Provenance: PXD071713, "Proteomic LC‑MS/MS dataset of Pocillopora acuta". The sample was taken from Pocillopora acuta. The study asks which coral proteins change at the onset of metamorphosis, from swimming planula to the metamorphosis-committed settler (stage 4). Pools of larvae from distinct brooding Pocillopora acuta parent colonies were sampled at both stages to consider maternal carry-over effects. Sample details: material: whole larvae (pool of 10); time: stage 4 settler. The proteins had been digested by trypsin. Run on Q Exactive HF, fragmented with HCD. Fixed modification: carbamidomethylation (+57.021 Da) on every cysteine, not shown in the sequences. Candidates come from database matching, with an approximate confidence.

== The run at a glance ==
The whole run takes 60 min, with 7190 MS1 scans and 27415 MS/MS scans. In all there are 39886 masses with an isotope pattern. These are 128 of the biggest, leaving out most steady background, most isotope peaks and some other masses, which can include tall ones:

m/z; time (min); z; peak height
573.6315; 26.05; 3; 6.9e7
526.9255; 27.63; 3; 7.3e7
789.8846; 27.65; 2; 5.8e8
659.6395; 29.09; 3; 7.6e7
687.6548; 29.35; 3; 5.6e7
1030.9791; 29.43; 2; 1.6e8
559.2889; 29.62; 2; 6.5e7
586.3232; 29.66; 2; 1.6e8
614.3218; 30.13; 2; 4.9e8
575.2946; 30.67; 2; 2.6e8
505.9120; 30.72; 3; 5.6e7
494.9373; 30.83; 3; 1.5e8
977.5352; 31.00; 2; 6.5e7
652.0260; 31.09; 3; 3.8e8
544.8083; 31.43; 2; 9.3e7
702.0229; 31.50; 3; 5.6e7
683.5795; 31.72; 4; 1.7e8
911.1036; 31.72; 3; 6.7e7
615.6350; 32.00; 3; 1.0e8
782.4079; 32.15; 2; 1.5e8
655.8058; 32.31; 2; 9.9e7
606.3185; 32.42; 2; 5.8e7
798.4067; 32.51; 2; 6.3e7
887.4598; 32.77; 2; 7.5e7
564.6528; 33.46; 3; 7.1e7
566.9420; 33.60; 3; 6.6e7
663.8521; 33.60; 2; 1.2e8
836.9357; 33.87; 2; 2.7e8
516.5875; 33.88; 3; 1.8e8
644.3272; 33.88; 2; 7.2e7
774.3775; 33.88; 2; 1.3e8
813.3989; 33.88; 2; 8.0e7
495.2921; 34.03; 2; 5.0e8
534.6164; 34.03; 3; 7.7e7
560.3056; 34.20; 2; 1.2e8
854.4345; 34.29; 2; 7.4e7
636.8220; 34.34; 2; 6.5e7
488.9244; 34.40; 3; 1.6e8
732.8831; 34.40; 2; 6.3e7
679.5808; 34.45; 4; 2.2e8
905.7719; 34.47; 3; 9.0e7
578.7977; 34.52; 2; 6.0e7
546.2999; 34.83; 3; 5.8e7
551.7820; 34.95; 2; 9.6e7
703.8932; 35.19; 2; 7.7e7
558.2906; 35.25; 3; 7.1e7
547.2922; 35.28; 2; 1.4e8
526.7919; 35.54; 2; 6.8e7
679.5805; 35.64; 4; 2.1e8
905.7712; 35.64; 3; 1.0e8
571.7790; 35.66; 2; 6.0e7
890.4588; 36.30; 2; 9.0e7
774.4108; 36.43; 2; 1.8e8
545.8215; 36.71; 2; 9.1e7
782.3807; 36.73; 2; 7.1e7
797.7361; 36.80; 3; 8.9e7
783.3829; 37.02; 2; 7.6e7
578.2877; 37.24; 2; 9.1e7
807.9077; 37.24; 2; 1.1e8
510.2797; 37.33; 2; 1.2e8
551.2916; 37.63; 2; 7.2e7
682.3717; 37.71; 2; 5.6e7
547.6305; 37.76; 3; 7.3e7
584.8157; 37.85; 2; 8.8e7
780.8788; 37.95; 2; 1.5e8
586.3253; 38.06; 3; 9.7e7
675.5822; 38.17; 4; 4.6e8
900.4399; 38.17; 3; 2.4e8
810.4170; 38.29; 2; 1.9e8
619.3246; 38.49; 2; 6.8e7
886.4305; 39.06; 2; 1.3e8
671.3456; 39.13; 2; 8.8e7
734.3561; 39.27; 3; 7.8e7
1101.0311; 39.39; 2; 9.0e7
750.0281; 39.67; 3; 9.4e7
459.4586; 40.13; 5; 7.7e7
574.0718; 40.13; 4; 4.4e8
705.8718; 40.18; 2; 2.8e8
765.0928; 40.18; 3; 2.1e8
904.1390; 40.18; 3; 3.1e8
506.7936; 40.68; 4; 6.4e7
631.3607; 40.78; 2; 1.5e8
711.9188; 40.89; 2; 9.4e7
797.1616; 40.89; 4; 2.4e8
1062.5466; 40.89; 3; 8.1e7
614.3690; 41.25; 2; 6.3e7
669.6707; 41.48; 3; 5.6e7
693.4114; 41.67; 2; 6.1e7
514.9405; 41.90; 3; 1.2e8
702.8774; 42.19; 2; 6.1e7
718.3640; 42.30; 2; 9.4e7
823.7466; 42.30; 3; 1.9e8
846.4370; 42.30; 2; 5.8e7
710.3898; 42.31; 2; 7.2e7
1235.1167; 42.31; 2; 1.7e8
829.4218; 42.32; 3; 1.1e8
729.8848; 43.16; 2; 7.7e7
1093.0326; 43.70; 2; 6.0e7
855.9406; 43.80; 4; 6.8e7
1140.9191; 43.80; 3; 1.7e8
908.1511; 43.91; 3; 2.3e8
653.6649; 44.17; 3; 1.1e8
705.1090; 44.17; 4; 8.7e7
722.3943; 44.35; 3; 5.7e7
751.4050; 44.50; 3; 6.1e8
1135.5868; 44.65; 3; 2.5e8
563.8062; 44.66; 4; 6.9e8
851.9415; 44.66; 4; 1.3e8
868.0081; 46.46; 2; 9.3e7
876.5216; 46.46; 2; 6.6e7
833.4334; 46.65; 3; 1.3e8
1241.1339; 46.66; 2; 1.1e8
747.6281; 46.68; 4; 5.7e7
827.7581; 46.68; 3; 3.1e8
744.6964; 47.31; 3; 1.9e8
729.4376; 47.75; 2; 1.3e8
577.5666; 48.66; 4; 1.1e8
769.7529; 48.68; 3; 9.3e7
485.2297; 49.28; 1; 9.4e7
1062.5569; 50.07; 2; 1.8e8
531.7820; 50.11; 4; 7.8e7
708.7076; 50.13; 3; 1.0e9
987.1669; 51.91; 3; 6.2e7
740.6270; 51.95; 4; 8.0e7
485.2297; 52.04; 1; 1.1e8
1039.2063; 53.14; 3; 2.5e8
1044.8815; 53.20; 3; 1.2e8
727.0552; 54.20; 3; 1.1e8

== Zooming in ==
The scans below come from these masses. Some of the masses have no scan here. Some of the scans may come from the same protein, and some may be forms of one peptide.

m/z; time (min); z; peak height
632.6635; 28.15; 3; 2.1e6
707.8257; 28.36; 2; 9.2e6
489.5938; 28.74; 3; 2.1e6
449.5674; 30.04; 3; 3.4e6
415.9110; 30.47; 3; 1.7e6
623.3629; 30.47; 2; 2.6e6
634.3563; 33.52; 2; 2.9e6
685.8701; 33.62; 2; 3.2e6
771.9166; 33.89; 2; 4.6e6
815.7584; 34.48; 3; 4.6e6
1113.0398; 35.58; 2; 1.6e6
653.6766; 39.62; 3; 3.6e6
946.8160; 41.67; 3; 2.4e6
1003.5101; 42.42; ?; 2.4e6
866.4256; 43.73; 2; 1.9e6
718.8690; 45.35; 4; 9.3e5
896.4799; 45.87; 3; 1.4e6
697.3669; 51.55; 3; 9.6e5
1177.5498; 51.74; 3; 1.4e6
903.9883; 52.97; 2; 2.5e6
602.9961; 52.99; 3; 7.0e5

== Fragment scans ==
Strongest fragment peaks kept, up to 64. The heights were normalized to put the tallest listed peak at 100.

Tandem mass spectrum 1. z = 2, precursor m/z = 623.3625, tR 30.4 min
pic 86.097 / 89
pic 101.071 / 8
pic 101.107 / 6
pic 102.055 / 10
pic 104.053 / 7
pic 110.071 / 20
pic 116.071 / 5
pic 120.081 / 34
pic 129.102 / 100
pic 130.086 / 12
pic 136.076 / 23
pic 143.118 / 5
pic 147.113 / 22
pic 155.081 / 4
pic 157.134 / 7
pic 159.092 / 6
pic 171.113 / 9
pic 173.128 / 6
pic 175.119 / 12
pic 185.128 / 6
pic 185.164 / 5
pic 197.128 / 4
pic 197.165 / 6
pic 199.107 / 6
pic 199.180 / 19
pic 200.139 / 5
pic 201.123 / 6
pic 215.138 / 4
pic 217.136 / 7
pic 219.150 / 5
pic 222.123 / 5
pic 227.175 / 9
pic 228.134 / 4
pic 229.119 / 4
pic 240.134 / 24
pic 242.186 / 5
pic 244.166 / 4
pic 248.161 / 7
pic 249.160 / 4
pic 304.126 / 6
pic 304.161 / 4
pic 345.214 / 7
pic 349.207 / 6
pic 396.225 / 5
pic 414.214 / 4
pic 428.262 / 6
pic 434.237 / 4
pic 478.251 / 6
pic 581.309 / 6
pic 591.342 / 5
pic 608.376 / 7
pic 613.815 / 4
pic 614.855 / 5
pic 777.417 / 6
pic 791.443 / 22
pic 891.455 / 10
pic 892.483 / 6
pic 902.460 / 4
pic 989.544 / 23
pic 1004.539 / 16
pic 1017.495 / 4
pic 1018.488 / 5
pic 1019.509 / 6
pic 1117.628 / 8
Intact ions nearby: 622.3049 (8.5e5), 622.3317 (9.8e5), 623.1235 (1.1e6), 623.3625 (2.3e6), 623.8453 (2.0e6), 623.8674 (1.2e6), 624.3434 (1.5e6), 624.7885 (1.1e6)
Peak labels: y1 +K 147.11; y2 +T 248.16; y3 +T 349.21; y4 +E 478.25; y5 +I 591.34; y6 +W 777.42; y7 +N 891.46; y8 +L 1004.54; y9 +L 1117.63; b2 +KL 242.19; y1-H2O 129.10; y1-NH3 130.09; a1 101.11; parent-NH3++ 614.86; internal LNW 414.21; immonium L/I 86.10; immonium E 102.06; immonium W 159.09
Top candidate: KLLNWIETTK
Certainty: firm, 99%

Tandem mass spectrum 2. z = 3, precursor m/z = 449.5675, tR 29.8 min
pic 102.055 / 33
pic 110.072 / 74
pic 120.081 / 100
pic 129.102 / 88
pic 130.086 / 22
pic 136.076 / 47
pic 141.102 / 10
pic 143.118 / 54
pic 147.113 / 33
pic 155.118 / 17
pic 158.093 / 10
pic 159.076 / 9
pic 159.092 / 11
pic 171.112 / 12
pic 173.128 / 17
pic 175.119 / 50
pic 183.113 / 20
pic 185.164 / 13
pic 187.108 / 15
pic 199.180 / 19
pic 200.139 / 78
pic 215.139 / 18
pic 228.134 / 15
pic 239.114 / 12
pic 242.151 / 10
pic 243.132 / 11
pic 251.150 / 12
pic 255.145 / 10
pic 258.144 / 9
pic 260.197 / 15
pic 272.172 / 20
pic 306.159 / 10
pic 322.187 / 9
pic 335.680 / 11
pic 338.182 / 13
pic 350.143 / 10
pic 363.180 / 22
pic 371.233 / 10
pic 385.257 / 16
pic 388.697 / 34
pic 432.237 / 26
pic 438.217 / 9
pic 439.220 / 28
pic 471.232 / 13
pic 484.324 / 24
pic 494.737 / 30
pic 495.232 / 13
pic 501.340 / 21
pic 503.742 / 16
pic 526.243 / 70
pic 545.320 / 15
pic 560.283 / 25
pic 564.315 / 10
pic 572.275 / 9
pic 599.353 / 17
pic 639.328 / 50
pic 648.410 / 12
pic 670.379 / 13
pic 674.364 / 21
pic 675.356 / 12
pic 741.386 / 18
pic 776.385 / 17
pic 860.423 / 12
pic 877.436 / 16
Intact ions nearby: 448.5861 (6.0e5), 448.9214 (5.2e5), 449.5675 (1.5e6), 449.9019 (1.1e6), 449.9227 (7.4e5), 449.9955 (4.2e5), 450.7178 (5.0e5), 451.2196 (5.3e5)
Peak labels: y1 +R 175.12; y2 +M 306.16; y3 +G 363.18; y4 +Y 526.24; y5 +I 639.33; y6 +H 776.39; y6++ 388.70; y7 +T 877.44; y7++ 439.22; y8++ +E 503.74; y9++ +L 560.28; b2 +NL 228.13; y1-NH3 158.09; y8-H2O++ 494.74; y8-NH3++ 495.23; a2 200.14; internal LE-CO 215.14; internal TH 239.11; internal LE 243.13; internal HI 251.15; internal HIYG 471.23; immonium E 102.06; immonium H 110.07; immonium Y 136.08
Top candidate: NLLETHIYGMR
Certainty: firm, 99%

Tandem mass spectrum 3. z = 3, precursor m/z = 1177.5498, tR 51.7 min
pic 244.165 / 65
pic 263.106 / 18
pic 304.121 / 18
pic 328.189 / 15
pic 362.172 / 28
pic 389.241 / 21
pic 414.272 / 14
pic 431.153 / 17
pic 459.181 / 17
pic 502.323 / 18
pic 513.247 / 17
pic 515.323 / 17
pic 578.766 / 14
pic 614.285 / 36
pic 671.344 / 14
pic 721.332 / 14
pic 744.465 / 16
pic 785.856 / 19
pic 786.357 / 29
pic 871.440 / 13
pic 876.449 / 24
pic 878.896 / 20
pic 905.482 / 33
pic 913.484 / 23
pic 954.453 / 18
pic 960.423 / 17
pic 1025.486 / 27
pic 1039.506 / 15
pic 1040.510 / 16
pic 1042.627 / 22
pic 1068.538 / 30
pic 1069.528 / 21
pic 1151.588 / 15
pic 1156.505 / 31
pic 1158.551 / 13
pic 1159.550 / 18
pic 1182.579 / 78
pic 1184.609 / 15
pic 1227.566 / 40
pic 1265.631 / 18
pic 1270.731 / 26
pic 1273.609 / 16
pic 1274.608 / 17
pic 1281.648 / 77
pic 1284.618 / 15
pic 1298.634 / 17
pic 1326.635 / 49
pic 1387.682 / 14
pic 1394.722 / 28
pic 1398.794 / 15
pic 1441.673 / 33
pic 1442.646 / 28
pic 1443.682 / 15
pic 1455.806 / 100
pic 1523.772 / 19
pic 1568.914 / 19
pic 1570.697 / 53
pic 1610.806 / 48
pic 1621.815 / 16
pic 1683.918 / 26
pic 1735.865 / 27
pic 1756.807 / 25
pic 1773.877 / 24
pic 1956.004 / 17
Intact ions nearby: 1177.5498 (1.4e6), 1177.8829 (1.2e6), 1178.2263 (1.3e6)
Peak labels: y2 +PK 244.17; y4 +GL 414.27; y5 +T 515.32; y8 +NFE 905.48; y9 +Y 1068.54; y10 +N 1182.58; y11 +V 1281.65; y12 +I 1394.72; y13 +E 1523.77; y14 +S 1610.81; y15 +Y 1773.88; b9 954.45; b10 +A 1025.49; b10++ 513.25; b11++ +M 578.77; b12 +A 1227.57; b12++ 614.29; b13 +V 1326.64; b14 +D 1441.67; b14++ 721.33; b15 +E 1570.70; b15++ 785.86; b16 +W 1756.81; b16++ 878.90; b17++ +Y 960.42; a13 1298.63; internal DEW 431.15; b15++ 13C 786.36
Top candidate: SGGPRPELCAMAVDEWYSEIVNYNFETGLPK as its M+1 isotope
Certainty: firm, 99%

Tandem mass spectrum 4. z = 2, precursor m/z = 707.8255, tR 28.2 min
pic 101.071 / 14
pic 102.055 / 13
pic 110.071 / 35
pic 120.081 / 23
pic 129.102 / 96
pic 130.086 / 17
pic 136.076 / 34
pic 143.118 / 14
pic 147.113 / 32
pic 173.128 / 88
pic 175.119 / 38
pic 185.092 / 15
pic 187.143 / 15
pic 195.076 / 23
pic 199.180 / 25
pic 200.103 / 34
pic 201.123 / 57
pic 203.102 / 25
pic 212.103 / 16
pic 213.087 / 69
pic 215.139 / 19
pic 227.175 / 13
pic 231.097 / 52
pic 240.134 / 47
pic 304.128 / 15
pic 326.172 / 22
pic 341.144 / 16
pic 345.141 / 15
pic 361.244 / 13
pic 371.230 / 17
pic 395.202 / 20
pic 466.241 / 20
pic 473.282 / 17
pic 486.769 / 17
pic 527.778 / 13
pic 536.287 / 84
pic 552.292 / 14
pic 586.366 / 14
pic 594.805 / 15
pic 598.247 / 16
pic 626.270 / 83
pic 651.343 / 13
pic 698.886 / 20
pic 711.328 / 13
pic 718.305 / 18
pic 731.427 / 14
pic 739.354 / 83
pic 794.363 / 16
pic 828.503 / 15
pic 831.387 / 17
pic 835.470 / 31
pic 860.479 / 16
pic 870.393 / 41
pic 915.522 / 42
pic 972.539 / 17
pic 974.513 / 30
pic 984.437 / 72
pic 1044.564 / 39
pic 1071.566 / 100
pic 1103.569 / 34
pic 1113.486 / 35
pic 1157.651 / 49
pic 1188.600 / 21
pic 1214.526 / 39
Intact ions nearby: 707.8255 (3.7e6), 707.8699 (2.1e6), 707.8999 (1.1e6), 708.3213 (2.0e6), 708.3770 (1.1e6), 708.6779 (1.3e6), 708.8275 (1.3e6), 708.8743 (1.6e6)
Peak labels: y1 +R 175.12; y3 +GY 395.20; y4 +A 466.24; y5 +C 626.27; y6 +I 739.35; y7 +M 870.39; y8 +N 984.44; y9 +E 1113.49; y10 +T 1214.53; b2 +SL 201.12; a2 173.13; internal TEN 345.14; immonium E 102.06; immonium Y 136.08
Top candidate: SLTENMICAGYR
Certainty: firm, 99%
Probably co-isolated: ETLPNEQELTIK, charge 2, m/z 707.87; its peaks: y1 147.11; b2 231.10; y3 361.24; y6 731.43; y8 974.51; y9 1071.57

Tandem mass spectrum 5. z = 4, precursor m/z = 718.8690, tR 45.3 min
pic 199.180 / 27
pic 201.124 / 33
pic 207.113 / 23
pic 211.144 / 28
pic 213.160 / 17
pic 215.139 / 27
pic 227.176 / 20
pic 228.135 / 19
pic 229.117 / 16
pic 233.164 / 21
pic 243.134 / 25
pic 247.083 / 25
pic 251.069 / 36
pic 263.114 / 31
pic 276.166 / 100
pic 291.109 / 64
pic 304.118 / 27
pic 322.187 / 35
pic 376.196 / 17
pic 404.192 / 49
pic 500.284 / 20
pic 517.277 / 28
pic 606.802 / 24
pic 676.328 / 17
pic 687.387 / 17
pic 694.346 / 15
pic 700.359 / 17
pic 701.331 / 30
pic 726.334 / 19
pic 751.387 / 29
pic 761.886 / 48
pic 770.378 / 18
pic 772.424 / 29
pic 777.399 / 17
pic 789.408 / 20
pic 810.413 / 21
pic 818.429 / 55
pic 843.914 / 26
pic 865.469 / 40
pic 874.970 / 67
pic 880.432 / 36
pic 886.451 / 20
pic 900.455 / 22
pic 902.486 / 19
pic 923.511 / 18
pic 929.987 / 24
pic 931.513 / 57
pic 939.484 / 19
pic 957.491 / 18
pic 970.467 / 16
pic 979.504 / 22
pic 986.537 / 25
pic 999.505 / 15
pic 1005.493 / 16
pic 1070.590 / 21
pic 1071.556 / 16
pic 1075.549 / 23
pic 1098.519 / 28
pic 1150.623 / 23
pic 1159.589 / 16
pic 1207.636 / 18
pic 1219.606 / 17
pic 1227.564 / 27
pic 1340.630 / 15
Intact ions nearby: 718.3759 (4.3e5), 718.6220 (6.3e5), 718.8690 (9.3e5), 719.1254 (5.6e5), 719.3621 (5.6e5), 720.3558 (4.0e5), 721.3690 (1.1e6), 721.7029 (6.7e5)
Peak labels: y2 +FR 322.19; y5 +EKD 694.35; y7 +FE 970.47; y9 +GA 1098.52; y10 +E 1227.56; y11 +I 1340.63; y13++ +AQ 770.38; y14++ +F 843.91; y15++ +I 900.46; b10 1071.56; y5-H2O 676.33; y12-NH3++ 726.33; b2-NH3 211.14; parent+++ 957.49
Top candidate: VKQVLSAN[Deamidated]TEIFAQIEGAFEEKDFR as its M+2 isotope
Certainty: tentative, 50%
Next best: VKQVLSANTEIFAQIEGAFEEKDFR as its M+3 isotope (speculative, 25%); VKQ[Deamidated]VLSANTEIFAQIEGAFEEKDFR as its M+2 isotope (speculative, 15%)

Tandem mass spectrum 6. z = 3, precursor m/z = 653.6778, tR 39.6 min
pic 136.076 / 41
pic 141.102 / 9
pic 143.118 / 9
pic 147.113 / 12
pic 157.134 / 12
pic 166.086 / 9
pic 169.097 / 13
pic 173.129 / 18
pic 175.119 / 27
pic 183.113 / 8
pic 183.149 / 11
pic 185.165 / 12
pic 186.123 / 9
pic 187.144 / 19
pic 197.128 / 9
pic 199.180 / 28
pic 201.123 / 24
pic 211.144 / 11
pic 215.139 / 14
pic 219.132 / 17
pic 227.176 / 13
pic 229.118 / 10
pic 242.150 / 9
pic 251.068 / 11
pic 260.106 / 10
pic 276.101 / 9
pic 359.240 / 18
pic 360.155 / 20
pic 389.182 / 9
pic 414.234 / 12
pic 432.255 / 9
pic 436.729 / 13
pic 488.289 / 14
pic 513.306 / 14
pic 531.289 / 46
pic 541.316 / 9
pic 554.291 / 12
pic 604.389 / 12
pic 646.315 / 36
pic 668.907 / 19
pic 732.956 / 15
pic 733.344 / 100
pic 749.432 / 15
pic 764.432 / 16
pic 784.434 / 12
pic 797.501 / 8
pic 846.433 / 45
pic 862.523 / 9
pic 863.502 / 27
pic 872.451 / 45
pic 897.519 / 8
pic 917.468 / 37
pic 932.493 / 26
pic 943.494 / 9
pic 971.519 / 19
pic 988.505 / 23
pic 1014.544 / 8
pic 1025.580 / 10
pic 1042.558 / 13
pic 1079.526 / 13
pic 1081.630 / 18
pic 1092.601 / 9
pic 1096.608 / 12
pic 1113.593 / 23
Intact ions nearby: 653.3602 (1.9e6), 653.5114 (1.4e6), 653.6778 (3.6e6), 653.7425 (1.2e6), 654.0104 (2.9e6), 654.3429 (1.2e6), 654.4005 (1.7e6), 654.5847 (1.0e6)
Peak labels: y1 +R 175.12; y3 +LA 359.24; y5 +GD 531.29; y6 +D 646.32; y7 +S 733.34; y8 +L 846.43; y9 +A 917.47; y10 +A 988.51; b5 513.31; b8 +PFD 872.45; b8++ 436.73; b9 +V 971.52; b10 +A 1042.56; b11 +A 1113.59; b2-NH3 211.14; internal LS-CO 173.13; internal LS-H2O 183.11; internal KG 186.12; internal LS 201.12; internal DL 229.12; internal VAA 242.15; internal PFD 360.16; internal KGDL 414.23
Top candidate: VKGDLPFDVAALSDGDLAR
Certainty: firm, 99%

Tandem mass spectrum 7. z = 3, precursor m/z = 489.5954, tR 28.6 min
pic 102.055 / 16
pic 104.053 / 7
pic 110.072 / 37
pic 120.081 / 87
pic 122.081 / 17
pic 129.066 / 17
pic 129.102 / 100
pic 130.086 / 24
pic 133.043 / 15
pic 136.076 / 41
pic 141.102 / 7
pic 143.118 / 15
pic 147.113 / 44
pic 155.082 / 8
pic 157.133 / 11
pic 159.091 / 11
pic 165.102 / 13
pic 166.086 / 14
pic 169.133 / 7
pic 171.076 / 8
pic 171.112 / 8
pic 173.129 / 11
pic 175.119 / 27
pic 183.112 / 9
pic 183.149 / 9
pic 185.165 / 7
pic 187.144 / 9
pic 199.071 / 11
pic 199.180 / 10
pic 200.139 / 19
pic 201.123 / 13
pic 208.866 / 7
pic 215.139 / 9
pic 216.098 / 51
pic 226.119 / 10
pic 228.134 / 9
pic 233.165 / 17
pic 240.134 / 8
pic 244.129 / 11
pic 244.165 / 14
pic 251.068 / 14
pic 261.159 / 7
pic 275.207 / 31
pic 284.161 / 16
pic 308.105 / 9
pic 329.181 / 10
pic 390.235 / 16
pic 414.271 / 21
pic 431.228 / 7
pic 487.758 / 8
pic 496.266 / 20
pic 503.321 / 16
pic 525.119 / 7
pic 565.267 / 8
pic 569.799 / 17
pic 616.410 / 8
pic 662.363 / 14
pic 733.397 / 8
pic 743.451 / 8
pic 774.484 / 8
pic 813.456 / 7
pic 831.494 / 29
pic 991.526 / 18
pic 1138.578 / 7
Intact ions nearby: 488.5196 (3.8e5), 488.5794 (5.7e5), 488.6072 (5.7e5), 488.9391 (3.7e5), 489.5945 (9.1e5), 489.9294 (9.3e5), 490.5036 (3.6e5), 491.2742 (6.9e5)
Peak labels: y1 +K 147.11; y2 +K 275.21; y3 +D 390.24; y4 +I 503.32; y5 +L 616.41; y8 +GGT 831.49; y9 +C 991.53; y9++ 496.27; y10++ +F 569.80; b2 +TN 216.10; b3 +I 329.18; y1-H2O 129.10; y1-NH3 130.09; y9-NH3++ 487.76; b2-NH3 199.07; immonium F 120.08; immonium C(cam) 133.04
Top candidate: TNIFCGGTLIDKK
Certainty: firm, 99%

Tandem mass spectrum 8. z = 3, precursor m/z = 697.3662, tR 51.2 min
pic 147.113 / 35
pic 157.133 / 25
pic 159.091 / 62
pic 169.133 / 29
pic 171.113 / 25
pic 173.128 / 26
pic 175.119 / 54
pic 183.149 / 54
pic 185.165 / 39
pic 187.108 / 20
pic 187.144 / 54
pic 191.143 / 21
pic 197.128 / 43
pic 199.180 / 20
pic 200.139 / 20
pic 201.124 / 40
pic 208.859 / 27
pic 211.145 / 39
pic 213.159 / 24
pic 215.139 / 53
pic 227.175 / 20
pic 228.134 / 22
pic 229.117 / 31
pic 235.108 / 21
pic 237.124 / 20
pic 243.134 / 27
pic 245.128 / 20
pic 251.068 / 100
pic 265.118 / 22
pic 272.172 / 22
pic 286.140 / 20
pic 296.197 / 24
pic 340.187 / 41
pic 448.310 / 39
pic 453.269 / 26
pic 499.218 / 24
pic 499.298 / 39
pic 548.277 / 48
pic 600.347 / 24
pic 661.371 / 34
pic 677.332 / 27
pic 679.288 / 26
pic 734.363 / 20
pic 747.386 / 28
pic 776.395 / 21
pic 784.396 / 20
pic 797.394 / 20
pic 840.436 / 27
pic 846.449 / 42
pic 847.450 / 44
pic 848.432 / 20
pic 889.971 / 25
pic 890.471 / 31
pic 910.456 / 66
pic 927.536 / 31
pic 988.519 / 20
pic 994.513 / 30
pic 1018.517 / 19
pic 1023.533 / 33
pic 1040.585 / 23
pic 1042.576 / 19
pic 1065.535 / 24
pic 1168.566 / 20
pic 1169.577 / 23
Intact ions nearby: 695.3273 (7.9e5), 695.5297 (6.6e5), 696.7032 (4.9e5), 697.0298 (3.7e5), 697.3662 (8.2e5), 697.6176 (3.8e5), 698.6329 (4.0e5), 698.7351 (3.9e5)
Peak labels: y1 +R 175.12; y4 +PLN 499.30; y5 +T 600.35; y6 +M[Oxidation] 747.39; y7 +Y 910.46; y8 +I 1023.53; b2 +YT 265.12; b4 +YA 499.22; y7-CH4SO 846.45; a2 237.12; y7-CH4SO 13C 847.45
Top candidate: YTYAIPLEIIYM[Oxidation]TPLNR as its M+3 isotope
Certainty: firm, 99%

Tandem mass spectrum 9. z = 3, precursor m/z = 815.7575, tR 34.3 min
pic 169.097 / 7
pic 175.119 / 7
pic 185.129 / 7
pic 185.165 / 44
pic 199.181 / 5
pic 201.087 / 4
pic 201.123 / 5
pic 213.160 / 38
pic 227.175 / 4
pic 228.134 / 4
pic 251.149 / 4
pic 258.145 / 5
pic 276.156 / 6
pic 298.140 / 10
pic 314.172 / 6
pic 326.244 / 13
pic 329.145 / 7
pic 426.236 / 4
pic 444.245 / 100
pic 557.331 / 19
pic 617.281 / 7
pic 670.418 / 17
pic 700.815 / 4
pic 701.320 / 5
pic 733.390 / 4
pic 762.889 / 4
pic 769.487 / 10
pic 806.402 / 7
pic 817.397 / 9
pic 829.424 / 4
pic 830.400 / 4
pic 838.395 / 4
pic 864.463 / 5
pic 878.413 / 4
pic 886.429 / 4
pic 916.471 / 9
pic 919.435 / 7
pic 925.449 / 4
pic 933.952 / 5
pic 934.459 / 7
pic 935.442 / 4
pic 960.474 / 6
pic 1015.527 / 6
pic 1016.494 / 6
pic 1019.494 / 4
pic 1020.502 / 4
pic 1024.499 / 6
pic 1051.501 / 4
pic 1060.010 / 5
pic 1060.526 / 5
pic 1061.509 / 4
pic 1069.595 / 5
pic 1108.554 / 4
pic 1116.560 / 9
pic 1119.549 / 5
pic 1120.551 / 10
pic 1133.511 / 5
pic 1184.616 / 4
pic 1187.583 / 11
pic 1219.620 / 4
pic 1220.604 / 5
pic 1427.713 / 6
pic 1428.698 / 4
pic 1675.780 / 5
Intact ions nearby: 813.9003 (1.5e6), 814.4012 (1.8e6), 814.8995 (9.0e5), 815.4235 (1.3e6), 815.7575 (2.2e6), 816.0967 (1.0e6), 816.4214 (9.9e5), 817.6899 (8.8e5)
Peak labels: y2 +EK 276.16; y4 +PA 444.25; y5 +I 557.33; y6 +I 670.42; y7 +V 769.49; y10 +GNE 1069.60; y11 +D 1184.62; y13 +NE 1427.71; y16++ +DTK 886.43; y18++ +EF 1024.50; y19++ +A 1060.01; y20++ +L 1116.56; b2 +VI 213.16; b3 +L 326.24; b15 1675.78; b15++ 838.40; y2-H2O 258.15; y4-H2O 426.24; y19-NH3++ 1051.50; a2 185.17; internal PA 169.10; internal LA 185.13; internal IL-CO 199.18; internal AE 201.09; internal IL 227.18; internal PAE 298.14; internal LAE 314.17
Top candidate: VILAEFDTKNEDGNEVIIPAEK as its M+1 isotope
Certainty: firm, 99%

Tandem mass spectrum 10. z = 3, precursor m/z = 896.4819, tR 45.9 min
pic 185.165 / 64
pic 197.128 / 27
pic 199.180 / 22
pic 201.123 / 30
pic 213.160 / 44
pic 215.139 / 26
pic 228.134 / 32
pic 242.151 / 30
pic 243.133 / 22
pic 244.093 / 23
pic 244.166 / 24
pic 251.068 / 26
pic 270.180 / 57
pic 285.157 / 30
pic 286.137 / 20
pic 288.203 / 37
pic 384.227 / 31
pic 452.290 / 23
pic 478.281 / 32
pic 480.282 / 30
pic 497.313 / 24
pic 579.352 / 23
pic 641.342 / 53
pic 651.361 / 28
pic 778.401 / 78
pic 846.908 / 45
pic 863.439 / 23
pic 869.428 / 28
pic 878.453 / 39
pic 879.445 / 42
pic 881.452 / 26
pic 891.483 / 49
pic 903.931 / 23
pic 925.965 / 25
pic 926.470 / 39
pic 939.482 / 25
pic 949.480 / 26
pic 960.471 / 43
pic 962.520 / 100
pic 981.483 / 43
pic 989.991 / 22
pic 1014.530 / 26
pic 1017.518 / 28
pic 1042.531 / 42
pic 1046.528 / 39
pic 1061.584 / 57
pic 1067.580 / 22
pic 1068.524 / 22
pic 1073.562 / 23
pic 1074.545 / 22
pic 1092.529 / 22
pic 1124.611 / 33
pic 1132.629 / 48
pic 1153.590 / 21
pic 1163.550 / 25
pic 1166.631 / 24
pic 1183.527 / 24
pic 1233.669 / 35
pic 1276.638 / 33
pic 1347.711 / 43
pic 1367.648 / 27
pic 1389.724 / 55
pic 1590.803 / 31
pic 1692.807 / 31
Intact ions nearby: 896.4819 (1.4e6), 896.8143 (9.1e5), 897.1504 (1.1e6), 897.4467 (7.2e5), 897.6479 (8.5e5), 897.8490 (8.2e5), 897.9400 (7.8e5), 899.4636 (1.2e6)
Peak labels: y4 478.28; y5 +Y 641.34; y6 +H 778.40; y7 +L 891.48; y8 +A 962.52; y9 +V 1061.58; y10 +A 1132.63; y11 +T 1233.67; y12 +N 1347.71; y14 +NE 1590.80; y15++ +M[Oxidation] 869.43; y16++ +L 925.97; y17++ +Q 989.99; y18++ +L 1046.53; b2 +LV 213.16; b3 +G 270.18; b5 +LN 497.31; y17-NH3++ 981.48; y18-CH4SO++ 1014.53; b5-NH3 480.28; b6-NH3 579.35; a2 185.17; internal LN 228.13; internal LQ 242.15; internal NE 244.09; internal GLN 285.16; internal VGLN 384.23; y16++ 13C 926.47
Top candidate: LVGLNVLQLM[Oxidation]NENTAVALHYGVFR
Certainty: firm, 99%

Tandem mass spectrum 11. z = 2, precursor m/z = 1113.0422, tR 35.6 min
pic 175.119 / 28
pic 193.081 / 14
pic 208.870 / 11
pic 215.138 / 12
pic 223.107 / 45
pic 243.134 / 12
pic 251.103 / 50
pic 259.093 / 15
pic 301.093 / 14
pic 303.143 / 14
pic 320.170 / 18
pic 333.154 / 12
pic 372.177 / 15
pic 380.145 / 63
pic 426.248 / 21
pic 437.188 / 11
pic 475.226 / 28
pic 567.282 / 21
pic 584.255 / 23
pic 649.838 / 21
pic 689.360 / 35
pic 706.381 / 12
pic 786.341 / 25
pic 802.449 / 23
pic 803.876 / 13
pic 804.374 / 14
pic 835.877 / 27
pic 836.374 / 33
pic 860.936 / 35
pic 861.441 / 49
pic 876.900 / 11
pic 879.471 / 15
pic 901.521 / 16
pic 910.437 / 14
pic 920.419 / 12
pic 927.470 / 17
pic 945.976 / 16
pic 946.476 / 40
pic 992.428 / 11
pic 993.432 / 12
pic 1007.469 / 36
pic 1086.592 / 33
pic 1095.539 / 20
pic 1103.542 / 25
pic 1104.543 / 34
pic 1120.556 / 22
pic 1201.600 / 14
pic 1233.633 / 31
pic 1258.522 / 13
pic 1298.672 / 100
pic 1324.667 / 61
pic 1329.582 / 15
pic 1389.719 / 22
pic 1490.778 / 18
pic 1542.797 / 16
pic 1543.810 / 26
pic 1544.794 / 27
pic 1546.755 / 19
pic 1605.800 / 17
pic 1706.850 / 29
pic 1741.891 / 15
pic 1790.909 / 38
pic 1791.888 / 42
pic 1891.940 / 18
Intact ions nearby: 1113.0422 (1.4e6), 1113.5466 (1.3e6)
Peak labels: y7 920.42; y8 +S 1007.47; y9 +L 1120.56; y10 +L 1233.63; y12 +GV 1389.72; y13 +T 1490.78; y14 +D 1605.80; y15 +T 1706.85; y16++ +F 927.47; b2 +EE 259.09; b3 +L 372.18; b7 836.37; y9-NH3 1103.54; parent-NH3++ 1104.54
Top candidate: EELFTDTGVLLSTEEEREK
Certainty: firm, 99%

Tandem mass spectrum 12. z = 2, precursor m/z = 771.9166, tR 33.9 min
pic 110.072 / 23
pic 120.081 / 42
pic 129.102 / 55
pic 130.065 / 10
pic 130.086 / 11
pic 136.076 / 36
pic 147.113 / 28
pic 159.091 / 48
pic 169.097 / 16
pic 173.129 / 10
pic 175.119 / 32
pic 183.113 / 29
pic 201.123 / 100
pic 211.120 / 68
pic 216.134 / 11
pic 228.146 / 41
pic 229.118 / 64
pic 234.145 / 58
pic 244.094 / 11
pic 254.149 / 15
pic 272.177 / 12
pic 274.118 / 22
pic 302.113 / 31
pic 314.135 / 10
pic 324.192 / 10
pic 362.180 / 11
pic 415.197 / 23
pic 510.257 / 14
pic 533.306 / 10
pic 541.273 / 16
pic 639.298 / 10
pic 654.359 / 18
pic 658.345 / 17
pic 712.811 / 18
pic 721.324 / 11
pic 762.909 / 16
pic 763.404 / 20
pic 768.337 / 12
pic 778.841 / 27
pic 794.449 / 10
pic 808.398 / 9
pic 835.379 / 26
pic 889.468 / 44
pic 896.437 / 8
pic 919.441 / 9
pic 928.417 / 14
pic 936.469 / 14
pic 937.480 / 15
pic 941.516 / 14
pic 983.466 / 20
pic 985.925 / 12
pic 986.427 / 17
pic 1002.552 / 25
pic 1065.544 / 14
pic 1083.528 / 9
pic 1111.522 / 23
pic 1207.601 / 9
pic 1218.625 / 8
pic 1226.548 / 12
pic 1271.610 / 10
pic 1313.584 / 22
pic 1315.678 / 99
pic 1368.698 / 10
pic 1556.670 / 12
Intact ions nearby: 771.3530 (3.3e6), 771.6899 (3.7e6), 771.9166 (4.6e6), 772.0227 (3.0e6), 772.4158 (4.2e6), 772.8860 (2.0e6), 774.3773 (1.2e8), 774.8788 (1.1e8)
Peak labels: y1 +R 175.12; y7 889.47; y8 +L 1002.55; y10 +SE 1218.63; y11 +P 1315.68; y11++ 658.35; b2 +AR 228.15; b5 +PSE 541.27; b6 +L 654.36; b8 +PW 937.48; b9 +Q 1065.54; b12 +VGF 1368.70; y3-NH3 362.18; b2-NH3 211.12; parent-H2O++ 762.91; parent-NH3++ 763.40; internal PSE 314.14; immonium F 120.08; immonium W 159.09
Top candidate: ARPSELPWQVGFR
Certainty: firm, 99%

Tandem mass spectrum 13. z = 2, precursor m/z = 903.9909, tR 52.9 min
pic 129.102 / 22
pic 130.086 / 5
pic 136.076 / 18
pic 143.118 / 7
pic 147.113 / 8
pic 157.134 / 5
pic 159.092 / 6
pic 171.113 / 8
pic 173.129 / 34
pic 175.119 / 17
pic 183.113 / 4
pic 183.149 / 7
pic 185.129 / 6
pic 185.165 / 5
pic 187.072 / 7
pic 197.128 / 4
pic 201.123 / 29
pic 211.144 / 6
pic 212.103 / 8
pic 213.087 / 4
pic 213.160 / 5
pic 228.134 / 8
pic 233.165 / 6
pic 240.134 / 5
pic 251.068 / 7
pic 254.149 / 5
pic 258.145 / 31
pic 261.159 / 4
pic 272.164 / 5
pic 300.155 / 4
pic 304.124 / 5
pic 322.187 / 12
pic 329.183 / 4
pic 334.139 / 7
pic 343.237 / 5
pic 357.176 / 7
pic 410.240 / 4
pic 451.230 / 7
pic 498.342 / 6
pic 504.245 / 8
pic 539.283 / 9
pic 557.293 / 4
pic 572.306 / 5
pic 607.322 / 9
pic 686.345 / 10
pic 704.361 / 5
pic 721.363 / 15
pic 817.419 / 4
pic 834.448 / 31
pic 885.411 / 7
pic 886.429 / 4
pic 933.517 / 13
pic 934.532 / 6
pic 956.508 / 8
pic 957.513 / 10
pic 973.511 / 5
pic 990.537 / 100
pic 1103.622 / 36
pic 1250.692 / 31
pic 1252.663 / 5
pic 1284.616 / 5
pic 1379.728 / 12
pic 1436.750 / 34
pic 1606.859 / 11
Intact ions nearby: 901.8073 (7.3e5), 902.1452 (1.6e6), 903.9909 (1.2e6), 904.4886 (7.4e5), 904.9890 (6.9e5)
Peak labels: y1 +R 175.12; y2 +F 322.19; y3 +E 451.23; y5 +GV 607.32; y6 +N 721.36; y7 +L 834.45; y8 +V 933.52; y9 +G 990.54; y10 +I 1103.62; y11 +F 1250.69; y12 +E 1379.73; y13 +G 1436.75; y15 +GL 1606.86; b2 +TV 201.12; b3 +G 258.15; b6 +LGE 557.29; b7 +F 704.36; y7-NH3 817.42; y9-NH3 973.51; b2-H2O 183.11; b3-H2O 240.13; b5-H2O 410.24; b6-H2O 539.28; b7-H2O 686.35; a2 173.13; internal GL-CO 143.12; internal GL 171.11; internal VL-CO 185.17; internal GE 187.07; internal VL 213.16; internal LN 228.13; internal FI-CO 233.17; internal FI 261.16; internal LGE 300.16; internal GEF 334.14; internal GLGE 357.18
Top candidate: TVGLGEFIGVLNGVEFR
Certainty: firm, 99%

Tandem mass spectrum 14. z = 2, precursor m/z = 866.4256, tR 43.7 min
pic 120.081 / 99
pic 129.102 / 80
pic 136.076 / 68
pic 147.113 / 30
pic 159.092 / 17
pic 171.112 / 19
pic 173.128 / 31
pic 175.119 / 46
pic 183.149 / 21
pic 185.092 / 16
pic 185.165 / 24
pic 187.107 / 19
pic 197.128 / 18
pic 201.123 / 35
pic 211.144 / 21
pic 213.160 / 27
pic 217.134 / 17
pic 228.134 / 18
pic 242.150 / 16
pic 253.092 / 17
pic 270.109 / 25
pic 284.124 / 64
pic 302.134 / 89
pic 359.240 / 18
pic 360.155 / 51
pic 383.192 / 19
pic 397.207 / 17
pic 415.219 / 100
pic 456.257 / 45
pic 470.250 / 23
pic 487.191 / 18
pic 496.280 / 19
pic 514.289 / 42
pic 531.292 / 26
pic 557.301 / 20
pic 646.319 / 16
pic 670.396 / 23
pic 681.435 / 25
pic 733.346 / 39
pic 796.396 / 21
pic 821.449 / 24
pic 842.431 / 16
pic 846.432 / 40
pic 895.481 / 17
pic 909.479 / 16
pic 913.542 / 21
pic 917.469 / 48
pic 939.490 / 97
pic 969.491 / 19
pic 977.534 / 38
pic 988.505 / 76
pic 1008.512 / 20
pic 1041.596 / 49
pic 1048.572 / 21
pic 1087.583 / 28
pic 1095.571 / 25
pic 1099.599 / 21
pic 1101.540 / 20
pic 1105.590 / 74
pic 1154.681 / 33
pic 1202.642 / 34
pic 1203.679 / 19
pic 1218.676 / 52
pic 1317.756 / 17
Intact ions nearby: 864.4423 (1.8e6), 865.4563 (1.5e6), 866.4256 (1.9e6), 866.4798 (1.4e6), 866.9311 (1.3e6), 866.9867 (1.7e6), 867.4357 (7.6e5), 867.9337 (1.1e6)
Relative to scan 6, the neutral mass is about 227.17 Da lighter. Recurring here: scan 6's y1, y3, y5, y6, y7, y8, y9 and y10.
Peak labels: y1 +R 175.12; y3 +LA 359.24; y5 +GD 531.29; y6 +D 646.32; y7 +S 733.35; y8 +L 846.43; y9 +A 917.47; y10 +A 988.51; y11 +V 1087.58; b4 383.19; y4-H2O 456.26; internal VAA 242.15; internal PFD 360.16; immonium F 120.08
Top candidate: GDLPFDVAALSDGDLAR
Certainty: good, 90%
Probably co-isolated: DSVLVIGAGVTM[Oxidation]IEALK, charge 2, m/z 866.48; its peaks: y1 147.11; b3 302.13; b4 415.22; b5 514.29; y7 821.45; y9 977.53; y10 1048.57; y11 1105.59; y12 1218.68

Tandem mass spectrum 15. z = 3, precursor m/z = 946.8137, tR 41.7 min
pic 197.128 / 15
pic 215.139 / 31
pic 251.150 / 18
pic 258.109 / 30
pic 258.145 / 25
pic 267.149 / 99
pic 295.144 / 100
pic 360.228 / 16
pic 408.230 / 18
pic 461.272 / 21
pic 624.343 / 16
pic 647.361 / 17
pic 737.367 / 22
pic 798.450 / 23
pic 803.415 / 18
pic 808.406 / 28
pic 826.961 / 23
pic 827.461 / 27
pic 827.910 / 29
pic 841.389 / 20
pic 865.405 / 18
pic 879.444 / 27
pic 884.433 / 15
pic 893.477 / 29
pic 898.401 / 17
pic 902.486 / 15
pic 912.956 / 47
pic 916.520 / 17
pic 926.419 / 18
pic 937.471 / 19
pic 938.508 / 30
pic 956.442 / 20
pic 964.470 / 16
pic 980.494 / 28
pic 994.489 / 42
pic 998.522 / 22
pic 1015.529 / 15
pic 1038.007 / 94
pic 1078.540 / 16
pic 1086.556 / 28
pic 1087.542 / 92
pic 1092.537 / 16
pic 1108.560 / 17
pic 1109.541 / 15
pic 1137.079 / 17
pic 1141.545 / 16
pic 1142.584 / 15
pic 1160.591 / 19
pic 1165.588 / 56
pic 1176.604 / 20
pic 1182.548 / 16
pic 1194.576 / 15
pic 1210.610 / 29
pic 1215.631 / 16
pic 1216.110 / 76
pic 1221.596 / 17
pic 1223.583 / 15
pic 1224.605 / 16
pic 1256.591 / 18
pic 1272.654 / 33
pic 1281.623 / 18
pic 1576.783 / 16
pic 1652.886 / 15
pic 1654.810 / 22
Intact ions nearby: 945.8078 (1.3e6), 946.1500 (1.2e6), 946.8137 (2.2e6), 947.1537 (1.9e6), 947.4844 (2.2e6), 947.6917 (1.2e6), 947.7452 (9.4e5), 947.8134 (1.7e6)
Peak labels: y3 +NVK 360.23; y4 +T 461.27; y5 +Y 624.34; y8 +P[Oxidation]GV 893.48; y11 +PGY 1210.61; y15 1654.81; y15++ 827.91; y16++ +I 884.43; y17++ +G 912.96; y18++ +Y 994.49; y19++ +S 1038.01; y20++ +V 1087.54; y21++ +V 1137.08; y22++ +G 1165.59; y23++ +T 1216.11; y24++ +L 1272.65; b2 +FF 295.14; b3 +L 408.23; y20-H2O++ 1078.54; b6-H2O 647.36; b18-H2O++ 964.47; a2 267.15; internal LT-H2O 197.13; internal LT 215.14; internal TGV 258.15
Top candidate: FFLTGVVSYGIGCARPGYP[Oxidation]GVYTNVK
Certainty: fair, 70%
Next best: something unlisted (speculative, 30%)

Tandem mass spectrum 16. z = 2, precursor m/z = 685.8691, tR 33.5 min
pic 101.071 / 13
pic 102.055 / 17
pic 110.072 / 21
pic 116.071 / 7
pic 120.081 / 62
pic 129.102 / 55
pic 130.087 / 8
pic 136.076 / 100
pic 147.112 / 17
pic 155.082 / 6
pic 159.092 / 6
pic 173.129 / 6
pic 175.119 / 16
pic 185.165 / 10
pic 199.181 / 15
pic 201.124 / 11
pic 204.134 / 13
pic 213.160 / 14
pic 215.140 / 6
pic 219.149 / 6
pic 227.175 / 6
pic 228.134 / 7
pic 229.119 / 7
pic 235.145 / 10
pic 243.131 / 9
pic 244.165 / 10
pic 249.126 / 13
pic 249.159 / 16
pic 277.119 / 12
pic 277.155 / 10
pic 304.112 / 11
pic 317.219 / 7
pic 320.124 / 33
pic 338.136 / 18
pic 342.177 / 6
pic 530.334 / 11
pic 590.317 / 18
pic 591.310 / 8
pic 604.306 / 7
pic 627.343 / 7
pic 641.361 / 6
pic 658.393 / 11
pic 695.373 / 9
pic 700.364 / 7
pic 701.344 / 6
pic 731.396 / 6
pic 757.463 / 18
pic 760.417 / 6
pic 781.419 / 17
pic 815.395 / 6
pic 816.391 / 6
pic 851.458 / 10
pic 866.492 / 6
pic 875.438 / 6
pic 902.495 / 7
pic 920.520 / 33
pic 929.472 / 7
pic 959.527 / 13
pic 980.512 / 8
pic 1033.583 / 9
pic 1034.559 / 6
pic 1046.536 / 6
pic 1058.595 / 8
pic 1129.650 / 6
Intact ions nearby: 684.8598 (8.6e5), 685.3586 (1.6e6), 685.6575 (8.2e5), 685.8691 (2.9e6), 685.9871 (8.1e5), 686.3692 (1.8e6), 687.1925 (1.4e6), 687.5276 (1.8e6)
Peak labels: y1 +K 147.11; y2 +G 204.13; y3 +L 317.22; y5 +NV 530.33; y6 +Q 658.39; y7 +V 757.46; y8 +Y 920.52; b3 +SSY 338.14; y1-H2O 129.10; y1-NH3 130.09; y6-NH3 641.36; y10-NH3++ 590.32; b3-H2O 320.12; internal VQN 342.18; immonium Q 101.07; immonium Y 136.08
Top candidate: SSYIYVQNVLGK
Certainty: firm, 99%

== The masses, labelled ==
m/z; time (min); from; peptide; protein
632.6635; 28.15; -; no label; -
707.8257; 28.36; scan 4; SLTENMICAGYR; Peptidase S1 domain-containing protein (A0AAU9WR14)
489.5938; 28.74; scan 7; TNIFCGGTLIDKK; Peptidase S1 domain-containing protein (A0AAU9WR14)
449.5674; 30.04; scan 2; NLLETHIYGMR; Hypoxia up-regulated protein 1 (A0A3M6TNM7)
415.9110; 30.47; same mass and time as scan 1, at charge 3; KLLNWIETTK; Peptidase S1 domain-containing protein (A0AAU9WR14)
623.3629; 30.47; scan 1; KLLNWIETTK; Peptidase S1 domain-containing protein (A0AAU9WR14)
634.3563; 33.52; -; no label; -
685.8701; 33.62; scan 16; SSYIYVQNVLGK; Hypoxia up-regulated protein 1 (A0A3M6TNM7)
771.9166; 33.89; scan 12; ARPSELPWQVGFR; Peptidase S1 domain-containing protein (A0AAU9WR14)
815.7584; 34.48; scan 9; VILAEFDTKNEDGNEVIIPAEK as its M+1 isotope; Peptidase S1 domain-containing protein (A0AAU9WR14)
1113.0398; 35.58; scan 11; EELFTDTGVLLSTEEEREK; Hypoxia up-regulated protein 1 (A0A3M6TNM7)
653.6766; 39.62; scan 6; VKGDLPFDVAALSDGDLAR; LEM domain-containing protein (A0A3M6V778)
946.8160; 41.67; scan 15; FFLTGVVSYGIGCARPGYP[Oxidation]GVYTNVK (uncertain); Peptidase S1 domain-containing protein (A0AAU9WR14), if the peptide is right
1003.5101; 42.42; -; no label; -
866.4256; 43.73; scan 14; GDLPFDVAALSDGDLAR; LEM domain-containing protein (A0A3M6V778)
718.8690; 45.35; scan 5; VKQVLSAN[Deamidated]TEIFAQIEGAFEEKDFR as its M+2 isotope (uncertain); Hypoxia up-regulated protein 1 (A0A3M6TNM7)
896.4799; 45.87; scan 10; LVGLNVLQLM[Oxidation]NENTAVALHYGVFR; Hypoxia up-regulated protein 1 (A0A3M6TNM7)
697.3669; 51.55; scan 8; YTYAIPLEIIYM[Oxidation]TPLNR as its M+3 isotope; Uncharacterized protein (A0A3M6TIY7)
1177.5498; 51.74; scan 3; SGGPRPELCAMAVDEWYSEIVNYNFETGLPK as its M+1 isotope; Peptidase S1 domain-containing protein (A0AAU9WR14)
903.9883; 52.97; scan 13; TVGLGEFIGVLNGVEFR; Uncharacterized protein (A0A3M6TIY7)
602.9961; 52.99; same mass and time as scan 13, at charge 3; TVGLGEFIGVLNGVEFR; Uncharacterized protein (A0A3M6TIY7)

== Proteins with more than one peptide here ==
- Scans 1, 3, 4, 7, 9 and 12: 6 peptides of Peptidase S1 domain-containing protein (PMEA_00009776, A0AAU9WR14, Pocillopora meandrina). These scans cover residues 528-558, 662-674, 682-694, 714-735, 821-832 and 881-890 of its 893 residues. Scan 15 may belong here too.
- Scans 2, 5, 10, 11 and 16: 5 peptides of Hypoxia up-regulated protein 1 (pdam_00001830, A0A3M6TNM7, Pocillopora damicornis). These scans cover residues 114-125, 213-236, 336-360 and 705-734 of its 1014 residues.
- Scans 6 and 14: 2 peptides of LEM domain-containing protein (pdam_00013707, A0A3M6V778, Pocillopora damicornis). These scans cover residues 17-35 of its 243 residues.
- Scans 8 and 13: 2 peptides of Uncharacterized protein (pdam_00012790, A0A3M6TIY7, Pocillopora damicornis). These scans cover residues 801-817 and 1131-1147 of its 1390 residues.